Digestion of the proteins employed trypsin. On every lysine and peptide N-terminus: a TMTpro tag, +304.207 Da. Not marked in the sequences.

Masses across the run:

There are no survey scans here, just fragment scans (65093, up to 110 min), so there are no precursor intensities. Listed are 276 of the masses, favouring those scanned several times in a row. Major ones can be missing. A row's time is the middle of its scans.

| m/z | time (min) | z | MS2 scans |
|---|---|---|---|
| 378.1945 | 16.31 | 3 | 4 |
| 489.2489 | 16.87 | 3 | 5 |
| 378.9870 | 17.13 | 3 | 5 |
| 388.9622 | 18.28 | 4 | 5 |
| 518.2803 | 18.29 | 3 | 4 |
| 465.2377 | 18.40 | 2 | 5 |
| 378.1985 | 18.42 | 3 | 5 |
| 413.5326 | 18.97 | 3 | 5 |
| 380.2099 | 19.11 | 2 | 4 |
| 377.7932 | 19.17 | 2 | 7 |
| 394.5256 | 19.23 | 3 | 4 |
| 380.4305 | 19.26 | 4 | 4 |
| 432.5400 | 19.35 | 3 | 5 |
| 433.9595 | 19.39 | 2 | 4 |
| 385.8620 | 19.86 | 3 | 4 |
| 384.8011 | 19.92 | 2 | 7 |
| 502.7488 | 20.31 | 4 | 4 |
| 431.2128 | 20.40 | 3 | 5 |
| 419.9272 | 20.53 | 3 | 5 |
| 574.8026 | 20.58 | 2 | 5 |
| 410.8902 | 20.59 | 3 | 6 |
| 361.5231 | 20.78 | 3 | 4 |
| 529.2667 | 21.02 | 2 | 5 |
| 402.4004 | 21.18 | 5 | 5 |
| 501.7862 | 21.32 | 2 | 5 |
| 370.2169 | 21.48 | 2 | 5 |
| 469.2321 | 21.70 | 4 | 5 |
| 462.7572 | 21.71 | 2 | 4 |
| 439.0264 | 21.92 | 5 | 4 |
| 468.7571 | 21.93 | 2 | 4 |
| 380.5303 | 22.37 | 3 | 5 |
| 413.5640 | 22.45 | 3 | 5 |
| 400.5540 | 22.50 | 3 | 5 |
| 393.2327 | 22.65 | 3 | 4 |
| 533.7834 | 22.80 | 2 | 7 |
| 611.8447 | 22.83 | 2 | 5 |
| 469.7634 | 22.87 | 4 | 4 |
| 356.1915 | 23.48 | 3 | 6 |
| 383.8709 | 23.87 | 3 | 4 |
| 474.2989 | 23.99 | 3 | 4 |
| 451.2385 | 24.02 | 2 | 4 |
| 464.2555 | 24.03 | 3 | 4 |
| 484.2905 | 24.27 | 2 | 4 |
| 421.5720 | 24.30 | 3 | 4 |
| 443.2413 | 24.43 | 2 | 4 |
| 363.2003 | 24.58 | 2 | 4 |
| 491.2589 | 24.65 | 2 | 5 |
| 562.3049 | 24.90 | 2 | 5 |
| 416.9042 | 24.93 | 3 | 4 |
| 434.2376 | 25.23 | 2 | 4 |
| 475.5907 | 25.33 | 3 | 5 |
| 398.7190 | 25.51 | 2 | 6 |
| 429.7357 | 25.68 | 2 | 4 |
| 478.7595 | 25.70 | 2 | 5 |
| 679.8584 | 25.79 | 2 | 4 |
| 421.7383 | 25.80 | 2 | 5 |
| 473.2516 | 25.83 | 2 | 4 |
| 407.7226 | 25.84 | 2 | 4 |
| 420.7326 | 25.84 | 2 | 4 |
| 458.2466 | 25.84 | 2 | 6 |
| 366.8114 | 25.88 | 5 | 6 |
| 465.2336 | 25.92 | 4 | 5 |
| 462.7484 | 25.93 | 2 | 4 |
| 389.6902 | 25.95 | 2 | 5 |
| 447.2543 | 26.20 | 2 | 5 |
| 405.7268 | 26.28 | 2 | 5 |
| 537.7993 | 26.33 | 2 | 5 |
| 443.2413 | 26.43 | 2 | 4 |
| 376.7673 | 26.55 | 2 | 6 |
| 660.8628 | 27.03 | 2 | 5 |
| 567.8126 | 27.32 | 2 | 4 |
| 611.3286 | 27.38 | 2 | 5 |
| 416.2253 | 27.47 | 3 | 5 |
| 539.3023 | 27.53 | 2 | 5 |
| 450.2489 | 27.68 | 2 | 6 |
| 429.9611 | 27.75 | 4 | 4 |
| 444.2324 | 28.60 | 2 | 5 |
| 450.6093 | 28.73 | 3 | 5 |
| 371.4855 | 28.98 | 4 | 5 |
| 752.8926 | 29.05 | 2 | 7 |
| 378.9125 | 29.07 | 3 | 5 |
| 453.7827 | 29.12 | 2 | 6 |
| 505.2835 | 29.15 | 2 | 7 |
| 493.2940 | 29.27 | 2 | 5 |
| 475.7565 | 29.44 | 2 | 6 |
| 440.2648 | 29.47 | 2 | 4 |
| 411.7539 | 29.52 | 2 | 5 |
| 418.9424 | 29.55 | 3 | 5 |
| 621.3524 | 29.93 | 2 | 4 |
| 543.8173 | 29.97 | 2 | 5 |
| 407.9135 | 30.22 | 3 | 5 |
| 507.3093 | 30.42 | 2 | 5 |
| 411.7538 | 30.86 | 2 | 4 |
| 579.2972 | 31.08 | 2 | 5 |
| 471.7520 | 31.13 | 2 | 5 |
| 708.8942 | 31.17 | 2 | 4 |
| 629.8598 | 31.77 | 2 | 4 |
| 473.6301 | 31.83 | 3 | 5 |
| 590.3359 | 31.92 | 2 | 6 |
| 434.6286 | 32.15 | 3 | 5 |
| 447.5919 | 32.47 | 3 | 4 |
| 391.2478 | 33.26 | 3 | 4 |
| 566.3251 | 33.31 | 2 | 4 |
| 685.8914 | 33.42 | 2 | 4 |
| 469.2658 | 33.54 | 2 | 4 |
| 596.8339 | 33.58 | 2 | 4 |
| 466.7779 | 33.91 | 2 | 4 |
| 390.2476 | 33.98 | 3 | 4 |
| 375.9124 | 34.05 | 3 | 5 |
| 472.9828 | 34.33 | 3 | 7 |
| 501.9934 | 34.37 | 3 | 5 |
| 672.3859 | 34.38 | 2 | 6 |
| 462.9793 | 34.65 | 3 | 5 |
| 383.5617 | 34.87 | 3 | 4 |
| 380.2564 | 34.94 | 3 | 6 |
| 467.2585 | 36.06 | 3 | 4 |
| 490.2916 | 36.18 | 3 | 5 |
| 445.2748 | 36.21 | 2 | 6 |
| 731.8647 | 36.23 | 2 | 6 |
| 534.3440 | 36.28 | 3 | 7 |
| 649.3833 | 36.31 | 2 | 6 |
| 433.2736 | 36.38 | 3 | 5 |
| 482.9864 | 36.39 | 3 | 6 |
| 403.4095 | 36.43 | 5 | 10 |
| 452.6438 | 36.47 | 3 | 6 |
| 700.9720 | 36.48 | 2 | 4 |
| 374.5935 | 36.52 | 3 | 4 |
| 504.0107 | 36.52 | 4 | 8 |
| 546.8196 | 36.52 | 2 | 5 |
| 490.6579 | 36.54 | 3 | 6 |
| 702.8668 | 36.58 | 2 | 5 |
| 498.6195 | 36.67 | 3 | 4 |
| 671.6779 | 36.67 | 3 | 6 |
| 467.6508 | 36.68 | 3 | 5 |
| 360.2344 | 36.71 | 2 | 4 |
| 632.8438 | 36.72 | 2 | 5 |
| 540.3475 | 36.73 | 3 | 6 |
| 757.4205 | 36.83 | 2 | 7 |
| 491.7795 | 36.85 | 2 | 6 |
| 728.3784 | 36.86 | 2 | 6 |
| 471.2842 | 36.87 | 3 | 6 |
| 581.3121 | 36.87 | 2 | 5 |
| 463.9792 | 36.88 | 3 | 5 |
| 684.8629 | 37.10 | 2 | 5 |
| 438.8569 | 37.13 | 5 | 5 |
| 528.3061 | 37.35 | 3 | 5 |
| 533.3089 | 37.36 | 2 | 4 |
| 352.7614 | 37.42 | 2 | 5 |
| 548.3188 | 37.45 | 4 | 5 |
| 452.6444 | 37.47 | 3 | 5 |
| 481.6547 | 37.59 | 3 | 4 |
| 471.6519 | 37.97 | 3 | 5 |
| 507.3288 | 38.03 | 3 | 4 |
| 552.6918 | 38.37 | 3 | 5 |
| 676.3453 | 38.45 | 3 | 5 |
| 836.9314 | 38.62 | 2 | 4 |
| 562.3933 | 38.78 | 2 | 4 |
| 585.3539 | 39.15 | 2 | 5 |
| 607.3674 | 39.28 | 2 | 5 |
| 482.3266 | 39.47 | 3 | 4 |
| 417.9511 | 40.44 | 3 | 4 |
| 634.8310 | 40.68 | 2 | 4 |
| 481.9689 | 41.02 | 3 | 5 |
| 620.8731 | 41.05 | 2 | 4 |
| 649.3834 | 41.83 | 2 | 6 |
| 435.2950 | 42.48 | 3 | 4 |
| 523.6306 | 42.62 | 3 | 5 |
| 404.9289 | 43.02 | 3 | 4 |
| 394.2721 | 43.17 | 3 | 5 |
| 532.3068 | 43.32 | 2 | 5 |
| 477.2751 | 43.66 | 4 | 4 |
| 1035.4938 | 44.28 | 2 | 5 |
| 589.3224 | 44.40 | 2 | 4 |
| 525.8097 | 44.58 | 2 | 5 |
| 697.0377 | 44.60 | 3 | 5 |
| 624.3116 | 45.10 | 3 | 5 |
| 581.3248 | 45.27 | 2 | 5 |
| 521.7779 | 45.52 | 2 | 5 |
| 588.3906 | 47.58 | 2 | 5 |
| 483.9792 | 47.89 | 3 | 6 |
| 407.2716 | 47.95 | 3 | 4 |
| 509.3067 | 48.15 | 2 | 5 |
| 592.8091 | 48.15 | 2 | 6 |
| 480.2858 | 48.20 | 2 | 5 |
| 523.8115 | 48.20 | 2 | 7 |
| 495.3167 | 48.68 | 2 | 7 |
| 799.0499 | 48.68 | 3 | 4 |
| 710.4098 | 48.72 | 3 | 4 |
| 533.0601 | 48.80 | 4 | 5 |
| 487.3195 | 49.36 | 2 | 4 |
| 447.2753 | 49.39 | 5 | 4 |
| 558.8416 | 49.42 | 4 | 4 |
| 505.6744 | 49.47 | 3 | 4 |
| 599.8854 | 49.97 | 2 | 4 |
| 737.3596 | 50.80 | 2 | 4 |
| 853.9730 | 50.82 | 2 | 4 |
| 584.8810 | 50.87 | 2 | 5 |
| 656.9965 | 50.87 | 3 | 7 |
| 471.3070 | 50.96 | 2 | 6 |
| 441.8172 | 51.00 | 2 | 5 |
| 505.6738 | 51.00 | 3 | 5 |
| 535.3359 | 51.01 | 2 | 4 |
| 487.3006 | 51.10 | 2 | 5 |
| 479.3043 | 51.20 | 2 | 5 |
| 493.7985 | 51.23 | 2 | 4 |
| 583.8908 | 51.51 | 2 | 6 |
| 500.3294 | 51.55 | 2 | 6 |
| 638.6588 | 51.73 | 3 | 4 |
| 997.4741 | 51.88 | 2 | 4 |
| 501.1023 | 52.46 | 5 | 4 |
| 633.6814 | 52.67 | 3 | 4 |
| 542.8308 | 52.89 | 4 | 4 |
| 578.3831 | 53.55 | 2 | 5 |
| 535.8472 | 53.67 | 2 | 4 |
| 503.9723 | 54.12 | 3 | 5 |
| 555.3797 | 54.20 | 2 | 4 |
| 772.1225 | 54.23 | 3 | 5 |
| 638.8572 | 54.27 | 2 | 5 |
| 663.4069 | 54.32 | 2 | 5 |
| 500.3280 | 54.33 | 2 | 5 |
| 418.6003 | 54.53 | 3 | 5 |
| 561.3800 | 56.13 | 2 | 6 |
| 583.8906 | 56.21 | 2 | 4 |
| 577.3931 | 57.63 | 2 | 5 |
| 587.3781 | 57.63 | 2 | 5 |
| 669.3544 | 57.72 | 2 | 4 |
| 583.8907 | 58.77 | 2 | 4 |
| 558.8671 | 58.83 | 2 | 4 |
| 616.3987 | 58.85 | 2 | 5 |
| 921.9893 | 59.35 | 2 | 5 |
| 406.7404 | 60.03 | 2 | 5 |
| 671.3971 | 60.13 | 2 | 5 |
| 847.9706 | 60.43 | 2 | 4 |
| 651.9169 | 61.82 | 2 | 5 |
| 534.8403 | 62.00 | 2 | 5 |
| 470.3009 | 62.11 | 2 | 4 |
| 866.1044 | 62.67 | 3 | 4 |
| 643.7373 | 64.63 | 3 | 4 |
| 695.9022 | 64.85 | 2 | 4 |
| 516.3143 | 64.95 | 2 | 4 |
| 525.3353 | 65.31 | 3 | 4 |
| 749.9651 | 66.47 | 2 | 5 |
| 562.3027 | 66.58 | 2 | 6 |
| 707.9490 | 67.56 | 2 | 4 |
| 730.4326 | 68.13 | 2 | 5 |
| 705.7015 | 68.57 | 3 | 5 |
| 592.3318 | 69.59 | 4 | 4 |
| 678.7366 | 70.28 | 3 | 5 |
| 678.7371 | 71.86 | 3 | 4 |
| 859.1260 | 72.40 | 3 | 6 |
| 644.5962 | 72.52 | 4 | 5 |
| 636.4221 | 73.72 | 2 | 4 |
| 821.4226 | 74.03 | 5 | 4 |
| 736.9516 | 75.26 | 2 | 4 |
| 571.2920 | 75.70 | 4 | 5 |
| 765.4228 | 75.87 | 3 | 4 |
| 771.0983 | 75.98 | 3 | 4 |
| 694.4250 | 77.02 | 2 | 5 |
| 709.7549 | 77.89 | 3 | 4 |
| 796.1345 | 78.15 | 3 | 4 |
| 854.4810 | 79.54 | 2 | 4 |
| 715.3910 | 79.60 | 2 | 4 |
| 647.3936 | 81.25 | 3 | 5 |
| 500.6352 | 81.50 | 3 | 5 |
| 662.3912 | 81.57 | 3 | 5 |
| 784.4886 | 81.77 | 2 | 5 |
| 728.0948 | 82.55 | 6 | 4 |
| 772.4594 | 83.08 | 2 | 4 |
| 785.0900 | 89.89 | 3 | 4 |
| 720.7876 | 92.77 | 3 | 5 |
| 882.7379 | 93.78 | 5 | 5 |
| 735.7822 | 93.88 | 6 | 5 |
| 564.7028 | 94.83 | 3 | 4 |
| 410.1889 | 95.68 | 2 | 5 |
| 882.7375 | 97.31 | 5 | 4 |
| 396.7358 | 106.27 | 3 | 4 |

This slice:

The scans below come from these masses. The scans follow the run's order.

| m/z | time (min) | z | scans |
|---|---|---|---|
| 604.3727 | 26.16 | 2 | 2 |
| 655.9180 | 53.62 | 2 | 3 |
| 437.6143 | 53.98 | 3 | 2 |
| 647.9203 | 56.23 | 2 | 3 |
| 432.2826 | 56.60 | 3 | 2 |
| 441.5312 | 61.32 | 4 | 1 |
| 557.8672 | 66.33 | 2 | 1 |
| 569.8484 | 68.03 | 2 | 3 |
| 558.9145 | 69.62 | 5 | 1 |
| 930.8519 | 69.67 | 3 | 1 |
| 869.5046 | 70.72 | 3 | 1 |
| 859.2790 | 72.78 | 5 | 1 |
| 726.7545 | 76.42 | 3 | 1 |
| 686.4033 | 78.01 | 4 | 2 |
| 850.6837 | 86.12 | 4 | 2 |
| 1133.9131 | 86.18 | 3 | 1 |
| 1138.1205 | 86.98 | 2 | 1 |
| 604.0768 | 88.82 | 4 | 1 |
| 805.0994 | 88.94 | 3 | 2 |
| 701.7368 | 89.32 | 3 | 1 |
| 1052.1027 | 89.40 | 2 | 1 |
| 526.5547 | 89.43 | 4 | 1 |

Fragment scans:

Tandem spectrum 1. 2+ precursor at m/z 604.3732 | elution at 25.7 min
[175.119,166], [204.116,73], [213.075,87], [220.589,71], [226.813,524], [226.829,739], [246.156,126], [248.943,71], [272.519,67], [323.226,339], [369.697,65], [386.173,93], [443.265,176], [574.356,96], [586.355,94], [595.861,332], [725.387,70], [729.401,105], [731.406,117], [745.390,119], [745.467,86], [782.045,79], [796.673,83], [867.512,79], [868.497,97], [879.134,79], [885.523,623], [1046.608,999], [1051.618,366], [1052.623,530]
Labelled peaks: none made
Putative peptide: unassigned

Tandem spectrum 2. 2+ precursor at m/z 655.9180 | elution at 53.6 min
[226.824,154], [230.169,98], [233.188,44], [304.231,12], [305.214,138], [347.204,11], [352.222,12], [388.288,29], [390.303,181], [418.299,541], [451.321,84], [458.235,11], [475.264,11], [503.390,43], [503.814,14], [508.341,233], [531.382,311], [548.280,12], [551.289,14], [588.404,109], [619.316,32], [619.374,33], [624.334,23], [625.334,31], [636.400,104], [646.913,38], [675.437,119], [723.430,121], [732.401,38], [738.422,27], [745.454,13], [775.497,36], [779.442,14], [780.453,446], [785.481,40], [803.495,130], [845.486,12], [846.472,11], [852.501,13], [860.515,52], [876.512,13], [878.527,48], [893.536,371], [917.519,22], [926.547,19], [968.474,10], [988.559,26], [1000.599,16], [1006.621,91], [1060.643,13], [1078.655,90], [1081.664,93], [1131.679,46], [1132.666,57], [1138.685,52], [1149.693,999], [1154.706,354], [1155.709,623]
Labelled peaks: 451.321 is y1 +K, 508.341 is y2 +G, 636.400 is y3 +Q, 723.430 is y4 +S, 780.453 is y5 +G, 893.536 is y6 +I, 418.299 is b1 +L, 531.382 is b2 +I, 588.404 is b3 +G, 675.437 is b4 +S, 803.495 is b5 +Q, 860.515 is b6 +G, 619.374 is y3-NH3, 876.512 is y6-NH3, 785.481 is b5-H2O, 390.303 is a1, 503.390 is a2, 775.497 is a5, 646.913 is p-H2O²⁺, 305.214 is whole tag
Putative peptide: LIGSQGK, 0.99

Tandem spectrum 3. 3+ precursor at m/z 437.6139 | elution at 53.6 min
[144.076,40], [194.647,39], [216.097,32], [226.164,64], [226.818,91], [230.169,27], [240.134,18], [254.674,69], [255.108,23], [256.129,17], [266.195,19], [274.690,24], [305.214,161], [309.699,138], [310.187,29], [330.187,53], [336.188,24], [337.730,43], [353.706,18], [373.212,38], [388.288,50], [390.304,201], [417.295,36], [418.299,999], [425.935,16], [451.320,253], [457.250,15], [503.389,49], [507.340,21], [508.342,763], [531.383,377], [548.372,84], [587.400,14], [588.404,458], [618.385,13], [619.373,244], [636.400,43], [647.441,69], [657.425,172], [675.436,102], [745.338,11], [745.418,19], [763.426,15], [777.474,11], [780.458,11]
Same neutral mass as scan 2, in a different charge state and at about the same time. Shared peaks include that scan's b1, b2, b3, b4, y1, y2, y3 and y5.
Labelled peaks: 451.320 is y1 +K, 226.164 is y1²⁺, 508.342 is y2 +G, 254.674 is y2²⁺, 636.400 is y3 +Q, 780.458 is y5 +GS, 418.299 is b1 +L, 531.383 is b2 +I, 588.404 is b3 +G, 675.436 is b4 +S, 618.385 is y3-H2O, 619.373 is y3-NH3, 310.187 is y3-NH3²⁺, 353.706 is y4-NH3²⁺, 763.426 is y5-NH3, 657.425 is b4-H2O, 390.304 is a1, 503.389 is a2, 647.441 is a4, 216.097 is int(SQ), 305.214 is whole tag
Putative peptide: LIGSQGK, 0.99

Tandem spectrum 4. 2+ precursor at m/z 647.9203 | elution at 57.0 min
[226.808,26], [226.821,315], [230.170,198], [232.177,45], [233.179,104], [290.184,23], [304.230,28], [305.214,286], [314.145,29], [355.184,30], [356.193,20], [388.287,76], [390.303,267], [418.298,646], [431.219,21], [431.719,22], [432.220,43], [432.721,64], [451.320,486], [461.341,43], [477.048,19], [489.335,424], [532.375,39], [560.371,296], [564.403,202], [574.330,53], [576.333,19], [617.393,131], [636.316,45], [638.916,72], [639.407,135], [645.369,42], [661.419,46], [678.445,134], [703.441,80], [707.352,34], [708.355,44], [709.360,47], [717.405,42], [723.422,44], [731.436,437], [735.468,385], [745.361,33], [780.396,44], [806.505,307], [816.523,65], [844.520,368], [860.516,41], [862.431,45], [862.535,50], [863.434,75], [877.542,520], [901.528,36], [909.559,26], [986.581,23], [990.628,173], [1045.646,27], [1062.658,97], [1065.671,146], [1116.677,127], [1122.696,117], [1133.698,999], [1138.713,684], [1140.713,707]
Labelled peaks: 451.320 is y1 +K, 564.403 is y2 +L, 678.445 is y3 +N, 735.468 is y4 +G, 806.505 is y5 +A, 877.542 is y6 +A, 418.298 is b1 +L, 489.335 is b2 +A, 560.371 is b3 +A, 617.393 is b4 +G, 731.436 is b5 +N, 844.520 is b6 +L, 661.419 is y3-NH3, 860.516 is y6-NH3, 390.303 is a1, 461.341 is a2, 532.375 is a3, 703.441 is a5, 816.523 is a6, 638.916 is p-H2O²⁺, 639.407 is p-NH3²⁺, 314.145 is int(AAGN), 356.193 is int(AGNL), 305.214 is whole tag
Putative peptide: LAAGNLK, 0.99

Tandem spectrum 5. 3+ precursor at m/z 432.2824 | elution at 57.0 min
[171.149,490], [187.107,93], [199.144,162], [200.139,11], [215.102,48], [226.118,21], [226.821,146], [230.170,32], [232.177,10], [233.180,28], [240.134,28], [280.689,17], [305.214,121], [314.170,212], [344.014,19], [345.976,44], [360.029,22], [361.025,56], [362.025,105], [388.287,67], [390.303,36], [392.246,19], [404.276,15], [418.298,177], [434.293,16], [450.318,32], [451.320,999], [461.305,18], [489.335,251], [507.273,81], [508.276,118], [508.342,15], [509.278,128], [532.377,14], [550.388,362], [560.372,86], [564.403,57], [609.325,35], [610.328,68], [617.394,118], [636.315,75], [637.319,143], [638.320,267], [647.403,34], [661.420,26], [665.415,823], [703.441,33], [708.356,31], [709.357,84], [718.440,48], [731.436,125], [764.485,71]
Same neutral mass as scan 4, at another charge and at about the same time. Recurring here: that scan's b1, b2, b3, b4, b5, y1 and y2.
Labelled peaks: 451.320 is y1 +K, 564.403 is y2 +L, 418.298 is b1 +L, 489.335 is b2 +A, 560.372 is b3 +A, 617.394 is b4 +G, 731.436 is b5 +N, 434.293 is y1-NH3, 661.420 is y3-NH3, 718.440 is y4-NH3, 390.303 is a1, 532.377 is a3, 703.441 is a5, 305.214 is whole tag
Putative peptide: LAAGNLK, 0.99

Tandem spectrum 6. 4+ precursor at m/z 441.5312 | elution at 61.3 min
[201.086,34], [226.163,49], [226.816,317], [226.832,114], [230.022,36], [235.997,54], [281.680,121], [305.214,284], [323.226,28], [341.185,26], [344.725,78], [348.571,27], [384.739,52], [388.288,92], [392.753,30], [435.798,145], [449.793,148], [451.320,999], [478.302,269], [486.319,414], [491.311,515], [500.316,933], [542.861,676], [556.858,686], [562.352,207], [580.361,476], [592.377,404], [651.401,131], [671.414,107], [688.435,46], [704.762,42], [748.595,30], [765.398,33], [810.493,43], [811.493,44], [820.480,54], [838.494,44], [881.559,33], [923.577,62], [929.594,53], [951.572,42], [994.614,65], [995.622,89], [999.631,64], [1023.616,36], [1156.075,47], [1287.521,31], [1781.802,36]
Labelled peaks: 451.320 is y1 +K, 226.163 is y1²⁺, 580.361 is y2 +E, 651.401 is y3 +A, 344.725 is b3²⁺ +LNR, 449.793 is b5²⁺ +PL, 999.631 is b6 +T, 500.316 is b6²⁺, 556.858 is b7²⁺ +L, 592.377 is b8²⁺ +A, 562.352 is y2-H2O, 281.680 is y2-H2O²⁺, 671.414 is b3-NH3, 384.739 is b4-NH3²⁺, 881.559 is b5-NH3, 491.311 is b6-H2O²⁺, 201.086 is int(AE), 305.214 is whole tag
Putative peptide: LNRPLTLAEK, 0.99

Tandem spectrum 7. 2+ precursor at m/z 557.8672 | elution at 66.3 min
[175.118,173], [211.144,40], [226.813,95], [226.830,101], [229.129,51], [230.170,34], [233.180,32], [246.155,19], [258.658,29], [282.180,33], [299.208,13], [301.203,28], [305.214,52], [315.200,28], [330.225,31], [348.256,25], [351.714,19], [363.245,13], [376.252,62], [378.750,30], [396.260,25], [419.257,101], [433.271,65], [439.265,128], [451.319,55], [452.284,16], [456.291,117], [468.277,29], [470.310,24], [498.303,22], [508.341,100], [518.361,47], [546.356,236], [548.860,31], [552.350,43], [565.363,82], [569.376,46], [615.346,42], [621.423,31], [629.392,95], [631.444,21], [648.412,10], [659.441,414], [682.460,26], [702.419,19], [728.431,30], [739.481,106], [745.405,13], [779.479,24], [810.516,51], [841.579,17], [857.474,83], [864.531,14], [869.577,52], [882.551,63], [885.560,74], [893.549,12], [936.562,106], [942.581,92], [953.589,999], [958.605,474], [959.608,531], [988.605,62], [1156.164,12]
Labelled peaks: 175.118 is y1 +R, 246.155 is y2 +A, 456.291 is y4 +PI, 569.376 is y5 +L, 682.460 is y6 +I, 739.481 is y7 +G, 376.252 is b1 +A, 433.271 is b2 +G, 546.356 is b3 +I, 659.441 is b4 +L, 869.577 is b6 +PI, 229.129 is y2-NH3, 439.265 is y4-NH3, 552.350 is y5-NH3, 348.256 is a1, 518.361 is a3, 631.444 is a4, 841.579 is a6, 548.860 is p-H2O²⁺, 282.180 is int(PIA), 305.214 is whole tag
Putative peptide: AGILPIAR, 0.99

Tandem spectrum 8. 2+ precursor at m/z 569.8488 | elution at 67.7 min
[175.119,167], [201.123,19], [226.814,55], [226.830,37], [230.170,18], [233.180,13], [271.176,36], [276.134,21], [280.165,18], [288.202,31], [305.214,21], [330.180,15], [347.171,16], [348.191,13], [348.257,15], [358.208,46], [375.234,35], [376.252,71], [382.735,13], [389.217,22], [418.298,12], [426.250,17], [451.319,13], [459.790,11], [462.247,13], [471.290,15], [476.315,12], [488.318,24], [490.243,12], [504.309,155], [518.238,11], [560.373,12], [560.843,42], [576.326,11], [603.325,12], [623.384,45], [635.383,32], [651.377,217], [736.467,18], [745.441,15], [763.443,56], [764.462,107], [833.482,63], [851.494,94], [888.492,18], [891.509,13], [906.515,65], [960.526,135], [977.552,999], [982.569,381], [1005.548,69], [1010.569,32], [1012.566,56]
Labelled peaks: 175.119 is y1 +R, 288.202 is y2 +L, 375.234 is y3 +S, 488.318 is y4 +L, 635.383 is y5 +F, 763.443 is y6 +Q, 376.252 is b1 +A, 504.309 is b2 +Q, 651.377 is b3 +F, 764.462 is b4 +L, 851.494 is b5 +S, 271.176 is y2-NH3, 358.208 is y3-NH3, 471.290 is y4-NH3, 745.441 is y6-H2O, 833.482 is b5-H2O, 348.257 is a1, 476.315 is a2, 623.384 is a3, 736.467 is a4, 560.843 is p-H2O²⁺, 330.180 is int(FLS-H2O), 348.191 is int(FLS), 389.217 is int(QFL), 305.214 is whole tag
Putative peptide: AQFLSLR, 0.99

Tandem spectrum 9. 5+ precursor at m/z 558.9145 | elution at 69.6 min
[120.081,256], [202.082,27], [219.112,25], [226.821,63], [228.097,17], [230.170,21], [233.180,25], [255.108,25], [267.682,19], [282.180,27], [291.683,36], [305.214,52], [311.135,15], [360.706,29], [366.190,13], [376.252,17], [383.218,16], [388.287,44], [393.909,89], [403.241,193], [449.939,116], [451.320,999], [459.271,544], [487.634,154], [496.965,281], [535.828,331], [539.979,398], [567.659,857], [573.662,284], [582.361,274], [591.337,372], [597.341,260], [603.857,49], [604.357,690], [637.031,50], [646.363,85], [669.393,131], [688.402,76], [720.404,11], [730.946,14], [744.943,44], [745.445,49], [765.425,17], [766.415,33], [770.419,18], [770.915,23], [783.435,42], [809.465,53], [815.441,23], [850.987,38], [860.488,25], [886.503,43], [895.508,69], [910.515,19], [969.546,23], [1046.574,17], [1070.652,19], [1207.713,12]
Labelled peaks: 451.320 is y1 +K, 582.361 is y2 +M, 291.683 is y2²⁺, 669.393 is y3 +S, 783.435 is y4 +N, 376.252 is b1 +A, 1070.652 is b4 +FKD, 535.828 is b4²⁺, 1207.713 is b5 +H, 604.357 is b5²⁺, 403.241 is b5³⁺, 688.402 is b7²⁺ +PA, 459.271 is b7³⁺, 744.943 is b8²⁺ +I, 496.965 is b8³⁺, 809.465 is b9²⁺ +E, 539.979 is b9³⁺, 573.662 is b10³⁺ +T, 895.508 is b11²⁺ +A, 597.341 is b11³⁺, 646.363 is b12³⁺ +F, 765.425 is y4-H2O, 766.415 is y4-NH3, 383.218 is y4-H2O²⁺, 850.987 is b10-H2O²⁺, 886.503 is b11-H2O²⁺, 202.082 is int(NS), 219.112 is int(AF), 282.180 is int(PAI), 120.081 is imm F, 305.214 is whole tag, 745.445 is b8²⁺+i
Putative peptide: AFKDHPAIETAFANSMK, 0.99

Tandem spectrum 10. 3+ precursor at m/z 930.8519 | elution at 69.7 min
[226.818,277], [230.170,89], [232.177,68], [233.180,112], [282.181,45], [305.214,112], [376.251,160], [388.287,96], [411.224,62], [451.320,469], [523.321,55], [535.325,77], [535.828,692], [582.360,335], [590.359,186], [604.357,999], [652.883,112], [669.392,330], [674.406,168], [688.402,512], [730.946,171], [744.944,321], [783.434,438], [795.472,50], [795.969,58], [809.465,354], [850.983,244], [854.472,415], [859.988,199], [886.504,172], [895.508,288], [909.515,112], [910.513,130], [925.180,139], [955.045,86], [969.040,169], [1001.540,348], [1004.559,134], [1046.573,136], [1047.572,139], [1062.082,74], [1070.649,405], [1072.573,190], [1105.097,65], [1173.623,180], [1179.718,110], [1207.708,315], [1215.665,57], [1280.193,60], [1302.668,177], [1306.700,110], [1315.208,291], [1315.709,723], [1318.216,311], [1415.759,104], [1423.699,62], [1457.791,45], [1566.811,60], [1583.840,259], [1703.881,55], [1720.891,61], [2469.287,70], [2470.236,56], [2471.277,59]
The same neutral mass as scan 9, in a different charge state and at about the same time. Recurring here: scan 9's b7²⁺, b8²⁺, b9²⁺, b11²⁺, y1, y2, y3 and y4.
Labelled peaks: 451.320 is y1 +K, 582.360 is y2 +M, 669.392 is y3 +S, 783.434 is y4 +N, 854.472 is y5 +A, 1001.540 is y6 +F, 1072.573 is y7 +A, 1173.623 is y8 +T, 1302.668 is y9 +E, 1415.759 is y10 +I, 1583.840 is y12 +PA, 1720.891 is y13 +H, 376.251 is b1 +A, 523.321 is b2 +F, 1070.649 is b4 +KD, 535.828 is b4²⁺, 1207.708 is b5 +H, 604.357 is b5²⁺, 652.883 is b6²⁺ +P, 688.402 is b7²⁺ +A, 744.944 is b8²⁺ +I, 809.465 is b9²⁺ +E, 859.988 is b10²⁺ +T, 895.508 is b11²⁺ +A, 969.040 is b12²⁺ +F, 1004.559 is b13²⁺ +A, 1105.097 is b15²⁺ +NS, 1566.811 is y12-NH3, 1703.881 is y13-NH3, 850.983 is b10-H2O²⁺, 886.504 is b11-H2O²⁺, 1179.718 is a5, 925.180 is p-NH3³⁺, 282.181 is int(PAI), 411.224 is int(PAIE), 305.214 is whole tag
Putative peptide: AFKDHPAIETAFANSMK, 0.99

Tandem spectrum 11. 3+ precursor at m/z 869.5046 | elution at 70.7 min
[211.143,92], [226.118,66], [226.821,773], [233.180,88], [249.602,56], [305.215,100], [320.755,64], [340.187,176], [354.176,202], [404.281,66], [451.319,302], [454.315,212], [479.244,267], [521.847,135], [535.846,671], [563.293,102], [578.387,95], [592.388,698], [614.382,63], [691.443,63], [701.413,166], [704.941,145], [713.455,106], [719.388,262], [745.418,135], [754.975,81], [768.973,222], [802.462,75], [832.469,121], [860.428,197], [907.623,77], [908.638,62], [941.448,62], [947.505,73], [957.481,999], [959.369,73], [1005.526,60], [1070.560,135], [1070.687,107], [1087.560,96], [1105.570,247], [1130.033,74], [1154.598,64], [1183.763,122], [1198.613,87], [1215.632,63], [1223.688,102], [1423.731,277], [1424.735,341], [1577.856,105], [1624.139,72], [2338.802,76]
Labelled peaks: 563.293 is y5, 860.428 is y8 +PAE, 957.481 is y9 +P, 479.244 is y9²⁺, 1070.560 is y10 +L, 1198.613 is y11 +Q, 1423.731 is y13 +PQ, 907.623 is b3 +KVA, 454.315 is b3²⁺, 1070.687 is b4 +Y, 535.846 is b4²⁺, 1183.763 is b5 +L, 592.388 is b5²⁺, 704.941 is b7²⁺ +PQ, 768.973 is b8²⁺ +Q, 211.143 is int(LP), 226.118 is int(PQ), 354.176 is int(PQQ), 305.215 is whole tag, 1424.735 is y13+i
Putative peptide: KVAYLPQQLPPAEGMTVR, 0.90

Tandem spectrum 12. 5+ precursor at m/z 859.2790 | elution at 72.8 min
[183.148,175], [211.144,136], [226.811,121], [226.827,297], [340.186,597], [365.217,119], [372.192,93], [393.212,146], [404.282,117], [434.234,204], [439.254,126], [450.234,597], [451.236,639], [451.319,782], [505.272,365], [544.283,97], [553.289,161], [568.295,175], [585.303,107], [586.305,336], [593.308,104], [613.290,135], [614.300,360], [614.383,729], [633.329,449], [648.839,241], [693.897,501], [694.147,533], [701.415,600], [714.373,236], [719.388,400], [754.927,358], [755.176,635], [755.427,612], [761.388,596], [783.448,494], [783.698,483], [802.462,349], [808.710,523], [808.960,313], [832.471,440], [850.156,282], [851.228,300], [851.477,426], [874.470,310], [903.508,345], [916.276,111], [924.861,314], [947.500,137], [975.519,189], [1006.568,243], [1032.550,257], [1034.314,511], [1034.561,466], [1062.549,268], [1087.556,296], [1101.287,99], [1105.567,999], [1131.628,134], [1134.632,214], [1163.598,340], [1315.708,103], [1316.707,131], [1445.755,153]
Labelled peaks: 434.234 is y4, 505.272 is y5 +A, 633.329 is y6 +Q, 761.388 is y7 +Q, 874.470 is y8 +L, 975.519 is y9 +T, 1062.549 is y10 +S, 1163.598 is y11 +T, 648.839 is b8²⁺, 924.861 is b17³⁺, 372.192 is y7-H2O²⁺
Putative peptide: YSVLEREDKPTTSKPGAPFITSTLQQAASTR, 0.90

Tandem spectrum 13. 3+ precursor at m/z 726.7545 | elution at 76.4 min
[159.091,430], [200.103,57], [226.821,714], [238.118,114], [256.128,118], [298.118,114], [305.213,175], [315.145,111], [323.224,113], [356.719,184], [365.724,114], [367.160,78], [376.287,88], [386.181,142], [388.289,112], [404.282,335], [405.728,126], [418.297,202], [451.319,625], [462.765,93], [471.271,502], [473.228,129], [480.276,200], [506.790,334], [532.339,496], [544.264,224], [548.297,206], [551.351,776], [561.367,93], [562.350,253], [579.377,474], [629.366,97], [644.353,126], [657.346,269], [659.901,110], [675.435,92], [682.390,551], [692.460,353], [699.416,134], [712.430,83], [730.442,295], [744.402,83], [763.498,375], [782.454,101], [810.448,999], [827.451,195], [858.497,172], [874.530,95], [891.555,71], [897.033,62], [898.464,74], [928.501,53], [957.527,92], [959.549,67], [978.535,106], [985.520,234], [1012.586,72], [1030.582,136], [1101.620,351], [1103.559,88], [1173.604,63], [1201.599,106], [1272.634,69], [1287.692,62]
Labelled peaks: 451.319 is y1 +K, 579.377 is y2 +Q, 692.460 is y3 +L, 763.498 is y4 +A, 891.555 is y5 +Q, 418.297 is b1 +I, 532.339 is b2 +N, 730.442 is b4 +PT, 858.497 is b5 +Q, 959.549 is b6 +T, 1030.582 is b7 +A, 1101.620 is b8 +A, 1287.692 is b9 +W, 561.367 is y2-H2O, 562.350 is y2-NH3, 675.435 is y3-NH3, 874.530 is y5-NH3, 712.430 is b4-H2O, 386.181 is int(AWQ), 159.091 is imm W, 305.213 is whole tag
Putative peptide: INPTQTAAWQALQK, 0.99

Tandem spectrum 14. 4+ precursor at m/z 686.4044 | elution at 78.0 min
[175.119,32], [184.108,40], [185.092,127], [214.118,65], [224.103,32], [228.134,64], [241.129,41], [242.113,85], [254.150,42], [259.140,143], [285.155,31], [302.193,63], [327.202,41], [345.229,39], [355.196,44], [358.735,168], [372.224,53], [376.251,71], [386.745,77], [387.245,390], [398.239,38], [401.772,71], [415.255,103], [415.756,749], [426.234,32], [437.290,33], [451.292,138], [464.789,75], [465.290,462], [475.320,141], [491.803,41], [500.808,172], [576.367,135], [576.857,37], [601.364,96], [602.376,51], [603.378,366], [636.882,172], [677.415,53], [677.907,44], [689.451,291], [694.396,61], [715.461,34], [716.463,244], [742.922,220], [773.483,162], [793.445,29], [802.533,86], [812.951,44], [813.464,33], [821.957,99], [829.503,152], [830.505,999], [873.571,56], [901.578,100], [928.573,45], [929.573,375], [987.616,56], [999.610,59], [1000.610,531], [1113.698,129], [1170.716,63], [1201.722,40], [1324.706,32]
Labelled peaks: 175.119 is y1 +R, 1201.722 is y8, 601.364 is y8²⁺, 636.882 is y9²⁺ +A, 694.396 is y10²⁺ +D, 742.922 is y11²⁺ +P, 793.445 is y12²⁺ +T, 821.957 is y13²⁺ +G, 576.367 is b3 +TGI, 689.451 is b4 +L, 802.533 is b5 +L, 873.571 is b6 +A, 987.616 is b7 +N, 812.951 is y13-H2O²⁺
Putative peptide: TGILLANLGTPDAPTPEAVKR, 0.99

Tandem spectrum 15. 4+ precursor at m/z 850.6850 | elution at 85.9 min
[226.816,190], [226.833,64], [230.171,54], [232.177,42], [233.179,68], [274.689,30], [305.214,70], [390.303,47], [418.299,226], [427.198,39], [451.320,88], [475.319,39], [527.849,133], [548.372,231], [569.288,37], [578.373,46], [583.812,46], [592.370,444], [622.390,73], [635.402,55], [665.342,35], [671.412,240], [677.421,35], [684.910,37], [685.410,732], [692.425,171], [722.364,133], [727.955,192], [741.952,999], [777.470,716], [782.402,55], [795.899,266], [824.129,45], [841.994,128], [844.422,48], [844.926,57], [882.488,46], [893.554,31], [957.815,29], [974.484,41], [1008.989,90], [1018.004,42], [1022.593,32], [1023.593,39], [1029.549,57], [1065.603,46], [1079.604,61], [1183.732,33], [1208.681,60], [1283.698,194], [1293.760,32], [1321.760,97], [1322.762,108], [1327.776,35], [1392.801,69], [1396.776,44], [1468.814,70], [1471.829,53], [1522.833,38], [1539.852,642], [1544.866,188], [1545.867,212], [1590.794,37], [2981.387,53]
Labelled peaks: 451.320 is y1 +K, 548.372 is y2 +P, 274.689 is y2²⁺, 635.402 is y3 +S, 692.425 is y4 +G, 882.488 is b5, 1029.549 is b6 +F, 583.812 is b7²⁺ +H, 665.342 is b8²⁺ +Y, 722.364 is b9²⁺ +N, 1590.794 is b10 +F, 795.899 is b10²⁺, 844.422 is b11²⁺ +P, 974.484 is b13²⁺ +PY, 1018.004 is b14²⁺ +S, 1008.989 is b14-H2O²⁺, 305.214 is whole tag, 844.926 is b11²⁺+i
Putative peptide: TDTFLFHYNFPPYSVGETGMVGSPK, 0.99

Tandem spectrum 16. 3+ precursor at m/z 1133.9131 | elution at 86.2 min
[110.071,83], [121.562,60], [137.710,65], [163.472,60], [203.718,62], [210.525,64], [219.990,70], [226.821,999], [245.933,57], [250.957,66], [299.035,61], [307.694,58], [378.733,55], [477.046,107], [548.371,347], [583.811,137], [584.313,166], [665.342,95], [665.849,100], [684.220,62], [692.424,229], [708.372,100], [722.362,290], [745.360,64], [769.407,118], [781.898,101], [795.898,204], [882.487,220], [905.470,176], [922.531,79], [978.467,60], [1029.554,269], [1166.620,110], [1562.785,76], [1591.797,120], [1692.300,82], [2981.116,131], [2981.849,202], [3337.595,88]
The same neutral mass as scan 15, in a different charge state and at about the same time. Recurring here: that scan's b5, b6, b7²⁺, b8²⁺, b9²⁺, b10²⁺, y2 and y4.
Labelled peaks: 548.371 is y2 +PK, 692.424 is y4 +GS, 922.531 is y6 +MV, 905.470 is y15²⁺, 769.407 is b4, 882.487 is b5 +L, 1029.554 is b6 +F, 1166.620 is b7 +H, 583.811 is b7²⁺, 665.342 is b8²⁺ +Y, 722.362 is b9²⁺ +N, 795.898 is b10²⁺ +F, 110.071 is imm H, 584.313 is b7²⁺+i, 665.849 is b8²⁺+i
Putative peptide: TDTFLFHYNFPPYSVGETGMVGSPK, 0.90

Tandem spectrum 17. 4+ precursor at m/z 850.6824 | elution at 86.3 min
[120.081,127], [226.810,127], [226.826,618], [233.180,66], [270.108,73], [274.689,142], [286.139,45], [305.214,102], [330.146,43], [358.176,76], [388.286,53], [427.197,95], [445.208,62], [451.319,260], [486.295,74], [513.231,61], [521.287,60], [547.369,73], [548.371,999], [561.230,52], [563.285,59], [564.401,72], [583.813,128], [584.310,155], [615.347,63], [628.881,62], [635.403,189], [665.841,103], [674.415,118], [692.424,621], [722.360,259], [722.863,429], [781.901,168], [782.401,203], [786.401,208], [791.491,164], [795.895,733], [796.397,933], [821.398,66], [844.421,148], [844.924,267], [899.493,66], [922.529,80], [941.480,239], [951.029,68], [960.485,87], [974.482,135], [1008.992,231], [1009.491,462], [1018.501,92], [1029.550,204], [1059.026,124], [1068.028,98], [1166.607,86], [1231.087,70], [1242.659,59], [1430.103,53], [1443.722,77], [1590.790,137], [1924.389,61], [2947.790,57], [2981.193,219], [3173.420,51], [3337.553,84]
Same precursor as scan 15 and at about the same time. Recurring here: scan 15's b10²⁺, b11²⁺, b13²⁺, y1, y2, y2²⁺, y3 and y4.
Labelled peaks: 451.319 is y1 +K, 548.371 is y2 +P, 274.689 is y2²⁺, 635.403 is y3 +S, 692.424 is y4 +G, 791.491 is y5 +V, 922.529 is y6 +M, 960.485 is y23³⁺, 521.287 is b2 +TD, 1029.550 is b6, 1166.607 is b7 +H, 583.813 is b7²⁺, 1443.722 is b9 +YN, 722.360 is b9²⁺, 1590.790 is b10 +F, 795.895 is b10²⁺, 844.421 is b11²⁺ +P, 974.482 is b13²⁺ +PY, 674.415 is y4-H2O, 1008.992 is b14-H2O²⁺, 1009.491 is b14-NH3²⁺, 1059.026 is b15-NH3²⁺, 1231.087 is b19-NH3²⁺, 286.139 is int(VGE), 358.176 is int(PPY), 445.208 is int(PPYS), 120.081 is imm F, 305.214 is whole tag, 584.310 is b7²⁺+i, 722.863 is b9²⁺+i, 796.397 is b10²⁺+i, 844.924 is b11²⁺+i
Putative peptide: TDTFLFHYNFPPYSVGETGMVGSPK, 0.99

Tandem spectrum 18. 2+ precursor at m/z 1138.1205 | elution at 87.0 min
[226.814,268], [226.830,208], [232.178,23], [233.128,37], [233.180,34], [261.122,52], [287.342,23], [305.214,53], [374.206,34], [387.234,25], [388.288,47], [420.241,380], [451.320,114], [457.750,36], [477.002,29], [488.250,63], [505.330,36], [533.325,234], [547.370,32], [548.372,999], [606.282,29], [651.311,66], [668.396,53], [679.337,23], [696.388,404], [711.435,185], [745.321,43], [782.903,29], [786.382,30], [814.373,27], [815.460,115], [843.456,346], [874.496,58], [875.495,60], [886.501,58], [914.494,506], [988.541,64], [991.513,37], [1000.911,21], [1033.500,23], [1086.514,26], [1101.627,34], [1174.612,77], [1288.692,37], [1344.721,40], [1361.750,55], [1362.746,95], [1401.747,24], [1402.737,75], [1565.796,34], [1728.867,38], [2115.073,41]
Labelled peaks: 451.320 is y1 +K, 548.372 is y2 +P, 711.435 is y3 +Y, 874.496 is y4 +Y, 988.541 is y5 +N, 1101.627 is y6 +L, 1361.750 is y8 +PY, 420.241 is b1 +D, 533.325 is b2 +I, 696.388 is b3 +Y, 843.456 is b4 +F, 914.494 is b5 +A, 1174.612 is b7 +PY, 1401.747 is b9 +LN, 1344.721 is y8-NH3, 505.330 is a2, 668.396 is a3, 815.460 is a4, 886.501 is a5, 233.128 is int(PY-CO), 261.122 is int(PY), 374.206 is int(PYL), 488.250 is int(PYLN), 651.311 is int(PYLNY), 814.373 is int(PYLNYY), 305.214 is whole tag, 875.495 is y4+i
Putative peptide: DIYFAPYLNYYPK, 0.99

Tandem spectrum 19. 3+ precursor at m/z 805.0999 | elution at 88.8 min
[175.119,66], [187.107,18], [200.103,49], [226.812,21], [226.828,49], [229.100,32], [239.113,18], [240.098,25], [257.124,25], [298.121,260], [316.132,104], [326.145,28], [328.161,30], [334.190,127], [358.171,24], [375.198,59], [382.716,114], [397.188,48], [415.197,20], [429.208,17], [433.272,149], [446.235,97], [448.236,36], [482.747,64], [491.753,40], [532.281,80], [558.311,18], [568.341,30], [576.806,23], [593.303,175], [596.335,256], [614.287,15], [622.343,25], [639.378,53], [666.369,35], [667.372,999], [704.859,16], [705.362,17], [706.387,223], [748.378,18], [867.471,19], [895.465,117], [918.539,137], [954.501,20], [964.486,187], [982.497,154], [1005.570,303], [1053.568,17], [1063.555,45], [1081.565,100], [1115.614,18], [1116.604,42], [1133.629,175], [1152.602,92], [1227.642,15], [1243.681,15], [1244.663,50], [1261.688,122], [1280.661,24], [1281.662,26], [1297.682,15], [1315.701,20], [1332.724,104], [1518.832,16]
Labelled peaks: 175.119 is y1 +R, 375.198 is y3 +AE, 446.235 is y4 +A, 593.303 is y5 +F, 706.387 is y6 +L, 918.539 is y8 +LV, 1005.570 is y9 +S, 1133.629 is y10 +Q, 1261.688 is y11 +Q, 1332.724 is y12 +A, 1518.832 is y14 +SV, 433.272 is b1 +Q, 596.335 is b2 +Y, 667.372 is b3 +A, 895.465 is b5 +PM, 982.497 is b6 +S, 1081.565 is b7 +V, 1152.602 is b8 +A, 1280.661 is b9 +Q, 358.171 is y3-NH3, 429.208 is y4-NH3, 1115.614 is y10-H2O, 1116.604 is y10-NH3, 558.311 is y10-H2O²⁺, 1243.681 is y11-H2O, 1244.663 is y11-NH3, 622.343 is y11-H2O²⁺, 1315.701 is y12-NH3, 964.486 is b6-H2O, 1063.555 is b7-H2O, 568.341 is a2, 639.378 is a3, 867.471 is a5, 954.501 is a6, 1053.568 is a7, 187.107 is int(SV), 200.103 is int(AQ), 229.100 is int(PM), 257.124 is int(QQ), 298.121 is int(PMS-H2O), 316.132 is int(PMS), 328.161 is int(AQQ), 415.197 is int(PMSV), 1281.662 is b9+i
Putative peptide: QYAPMSVAQQSLVLFAAER, 0.99

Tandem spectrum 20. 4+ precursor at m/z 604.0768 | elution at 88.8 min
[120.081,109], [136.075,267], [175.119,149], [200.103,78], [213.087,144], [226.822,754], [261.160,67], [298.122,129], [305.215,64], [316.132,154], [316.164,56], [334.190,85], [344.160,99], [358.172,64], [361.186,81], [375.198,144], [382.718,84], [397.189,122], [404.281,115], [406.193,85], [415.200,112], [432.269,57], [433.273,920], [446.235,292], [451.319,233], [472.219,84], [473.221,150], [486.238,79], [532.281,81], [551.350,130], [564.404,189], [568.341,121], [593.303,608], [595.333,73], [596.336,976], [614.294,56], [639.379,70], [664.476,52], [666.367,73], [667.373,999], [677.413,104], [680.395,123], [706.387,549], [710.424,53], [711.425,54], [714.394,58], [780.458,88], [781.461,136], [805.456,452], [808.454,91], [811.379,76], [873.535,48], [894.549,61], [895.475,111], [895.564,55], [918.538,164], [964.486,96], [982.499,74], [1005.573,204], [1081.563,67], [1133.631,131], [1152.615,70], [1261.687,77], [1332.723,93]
The same neutral mass as scan 19, at another charge and at about the same time. Recurring here: scan 19's y4, y5, y6, y8, y9, y10, y11 and y12.
Labelled peaks: 175.119 is y1 +R, 375.198 is y3 +AE, 446.235 is y4 +A, 593.303 is y5 +F, 706.387 is y6 +L, 805.456 is y7 +V, 918.538 is y8 +L, 1005.573 is y9 +S, 1133.631 is y10 +Q, 1261.687 is y11 +Q, 1332.723 is y12 +A, 433.273 is b1 +Q, 596.336 is b2 +Y, 667.373 is b3 +A, 982.499 is b6 +PMS, 1081.563 is b7 +V, 358.172 is y3-NH3, 964.486 is b6-H2O, 568.341 is a2, 639.379 is a3, 200.103 is int(AQ), 261.160 is int(LF), 298.122 is int(PMS-H2O), 316.132 is int(PMS), 415.200 is int(PMSV), 486.238 is int(PMSVA), 614.294 is int(PMSVAQ), 120.081 is imm F, 136.075 is imm Y, 305.215 is whole tag
Putative peptide: QYAPMSVAQQSLVLFAAER, 0.99

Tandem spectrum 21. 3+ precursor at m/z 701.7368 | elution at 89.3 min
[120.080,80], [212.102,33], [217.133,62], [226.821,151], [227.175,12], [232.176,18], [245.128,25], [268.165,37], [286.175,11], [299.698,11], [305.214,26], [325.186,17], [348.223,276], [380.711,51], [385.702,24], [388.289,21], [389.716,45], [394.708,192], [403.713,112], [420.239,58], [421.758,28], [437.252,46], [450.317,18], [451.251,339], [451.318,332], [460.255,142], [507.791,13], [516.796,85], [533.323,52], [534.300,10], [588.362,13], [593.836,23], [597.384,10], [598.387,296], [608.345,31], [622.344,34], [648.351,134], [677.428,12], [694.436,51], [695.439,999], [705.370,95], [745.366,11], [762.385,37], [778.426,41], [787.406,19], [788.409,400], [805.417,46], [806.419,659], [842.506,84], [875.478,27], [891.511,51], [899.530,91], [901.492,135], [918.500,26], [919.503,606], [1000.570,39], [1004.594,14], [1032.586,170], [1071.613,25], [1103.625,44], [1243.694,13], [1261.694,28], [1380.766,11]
Labelled peaks: 451.318 is y1 +K, 598.387 is y2 +F, 299.698 is y2²⁺, 695.439 is y3 +P, 348.223 is y3²⁺, 842.506 is y4 +F, 421.758 is y4²⁺, 899.530 is y5 +G, 1000.570 is y6 +T, 1071.613 is y7 +A, 420.239 is b1 +D, 533.323 is b2 +L, 648.351 is b3 +D, 705.370 is b4 +G, 806.419 is b5 +T, 919.503 is b6 +I, 1032.586 is b7 +L, 1103.625 is b8 +A, 1261.694 is b10 +TG, 677.428 is y3-H2O, 788.409 is b5-H2O, 901.492 is b6-H2O, 778.426 is a5, 891.511 is a6, 1004.594 is a7, 217.133 is int(FP-CO), 227.175 is int(IL), 245.128 is int(FP), 268.165 is int(LAT-H2O), 286.175 is int(LAT), 120.080 is imm F, 305.214 is whole tag
Putative peptide: DLDGTILATGFPFK, 0.99

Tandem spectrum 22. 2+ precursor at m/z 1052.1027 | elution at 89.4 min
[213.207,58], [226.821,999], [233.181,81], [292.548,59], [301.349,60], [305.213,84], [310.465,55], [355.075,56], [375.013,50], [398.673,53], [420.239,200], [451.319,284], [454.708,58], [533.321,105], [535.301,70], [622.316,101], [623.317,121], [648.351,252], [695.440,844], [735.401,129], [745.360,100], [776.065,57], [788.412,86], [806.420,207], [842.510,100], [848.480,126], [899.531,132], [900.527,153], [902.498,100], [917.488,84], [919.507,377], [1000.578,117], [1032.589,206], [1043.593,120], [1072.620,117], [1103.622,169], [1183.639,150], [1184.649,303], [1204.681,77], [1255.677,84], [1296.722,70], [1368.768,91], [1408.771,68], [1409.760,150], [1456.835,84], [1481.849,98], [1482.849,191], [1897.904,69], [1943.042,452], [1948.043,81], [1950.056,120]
Same neutral mass as scan 21, in a different charge state and at about the same time. Shared peaks include scan 21's b6, b7, b8, y1, y3, y4, y5 and y6.
Labelled peaks: 451.319 is y1 +K, 695.440 is y3 +PF, 842.510 is y4 +F, 899.531 is y5 +G, 1000.578 is y6 +T, 420.239 is b1 +D, 533.321 is b2 +L, 648.351 is b3 +D, 806.420 is b5 +GT, 919.507 is b6 +I, 1032.589 is b7 +L, 1103.622 is b8 +A, 1204.681 is b9 +T, 1408.771 is b11 +GF, 788.412 is b5-H2O, 1043.593 is p-NH3²⁺, 305.213 is whole tag
Putative peptide: DLDGTILATGFPFK, 0.99
Probably co-isolated: AMDLLAPGIGEIIGGSQR [z=2] - 622.316 is b3, 735.401 is b4, 848.480 is b5, 1183.639 is y12

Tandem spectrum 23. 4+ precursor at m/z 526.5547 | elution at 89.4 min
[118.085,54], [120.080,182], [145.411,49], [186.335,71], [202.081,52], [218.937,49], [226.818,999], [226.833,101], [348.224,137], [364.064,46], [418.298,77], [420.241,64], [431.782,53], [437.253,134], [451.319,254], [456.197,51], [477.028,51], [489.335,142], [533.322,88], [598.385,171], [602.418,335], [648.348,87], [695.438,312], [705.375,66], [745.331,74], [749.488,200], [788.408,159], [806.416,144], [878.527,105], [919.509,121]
Same neutral mass as scan 21, at another charge and at about the same time. Recurring here: scan 21's b3, b4, b5, b6, y1, y2, y3 and y3²⁺.
Labelled peaks: 451.319 is y1 +K, 598.385 is y2 +F, 695.438 is y3 +P, 348.224 is y3²⁺, 420.241 is b1 +D, 533.322 is b2 +L, 648.348 is b3 +D, 705.375 is b4 +G, 806.416 is b5 +T, 919.509 is b6 +I, 788.408 is b5-H2O, 120.080 is imm F
Putative peptide: DLDGTILATGFPFK, 0.99

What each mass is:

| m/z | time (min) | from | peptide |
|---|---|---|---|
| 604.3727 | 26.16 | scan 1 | unassigned |
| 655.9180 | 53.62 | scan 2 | LIGSQGK |
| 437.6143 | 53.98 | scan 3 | LIGSQGK |
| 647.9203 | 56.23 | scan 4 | LAAGNLK |
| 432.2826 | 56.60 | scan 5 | LAAGNLK |
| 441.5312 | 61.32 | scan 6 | LNRPLTLAEK |
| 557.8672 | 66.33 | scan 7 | AGILPIAR |
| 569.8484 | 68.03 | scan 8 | AQFLSLR |
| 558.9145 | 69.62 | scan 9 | AFKDHPAIETAFANSMK |
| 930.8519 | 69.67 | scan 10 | AFKDHPAIETAFANSMK |
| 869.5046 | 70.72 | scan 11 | KVAYLPQQLPPAEGMTVR |
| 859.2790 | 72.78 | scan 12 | YSVLEREDKPTTSKPGAPFITSTLQQAASTR |
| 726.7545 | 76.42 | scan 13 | INPTQTAAWQALQK |
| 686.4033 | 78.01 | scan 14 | TGILLANLGTPDAPTPEAVKR |
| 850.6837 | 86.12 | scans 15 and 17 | TDTFLFHYNFPPYSVGETGMVGSPK |
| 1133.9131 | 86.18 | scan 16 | TDTFLFHYNFPPYSVGETGMVGSPK |
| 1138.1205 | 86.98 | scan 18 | DIYFAPYLNYYPK |
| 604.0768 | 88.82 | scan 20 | QYAPMSVAQQSLVLFAAER |
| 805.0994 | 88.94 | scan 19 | QYAPMSVAQQSLVLFAAER |
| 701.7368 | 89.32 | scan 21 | DLDGTILATGFPFK |
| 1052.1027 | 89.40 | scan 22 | DLDGTILATGFPFK |
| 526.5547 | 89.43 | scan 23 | DLDGTILATGFPFK |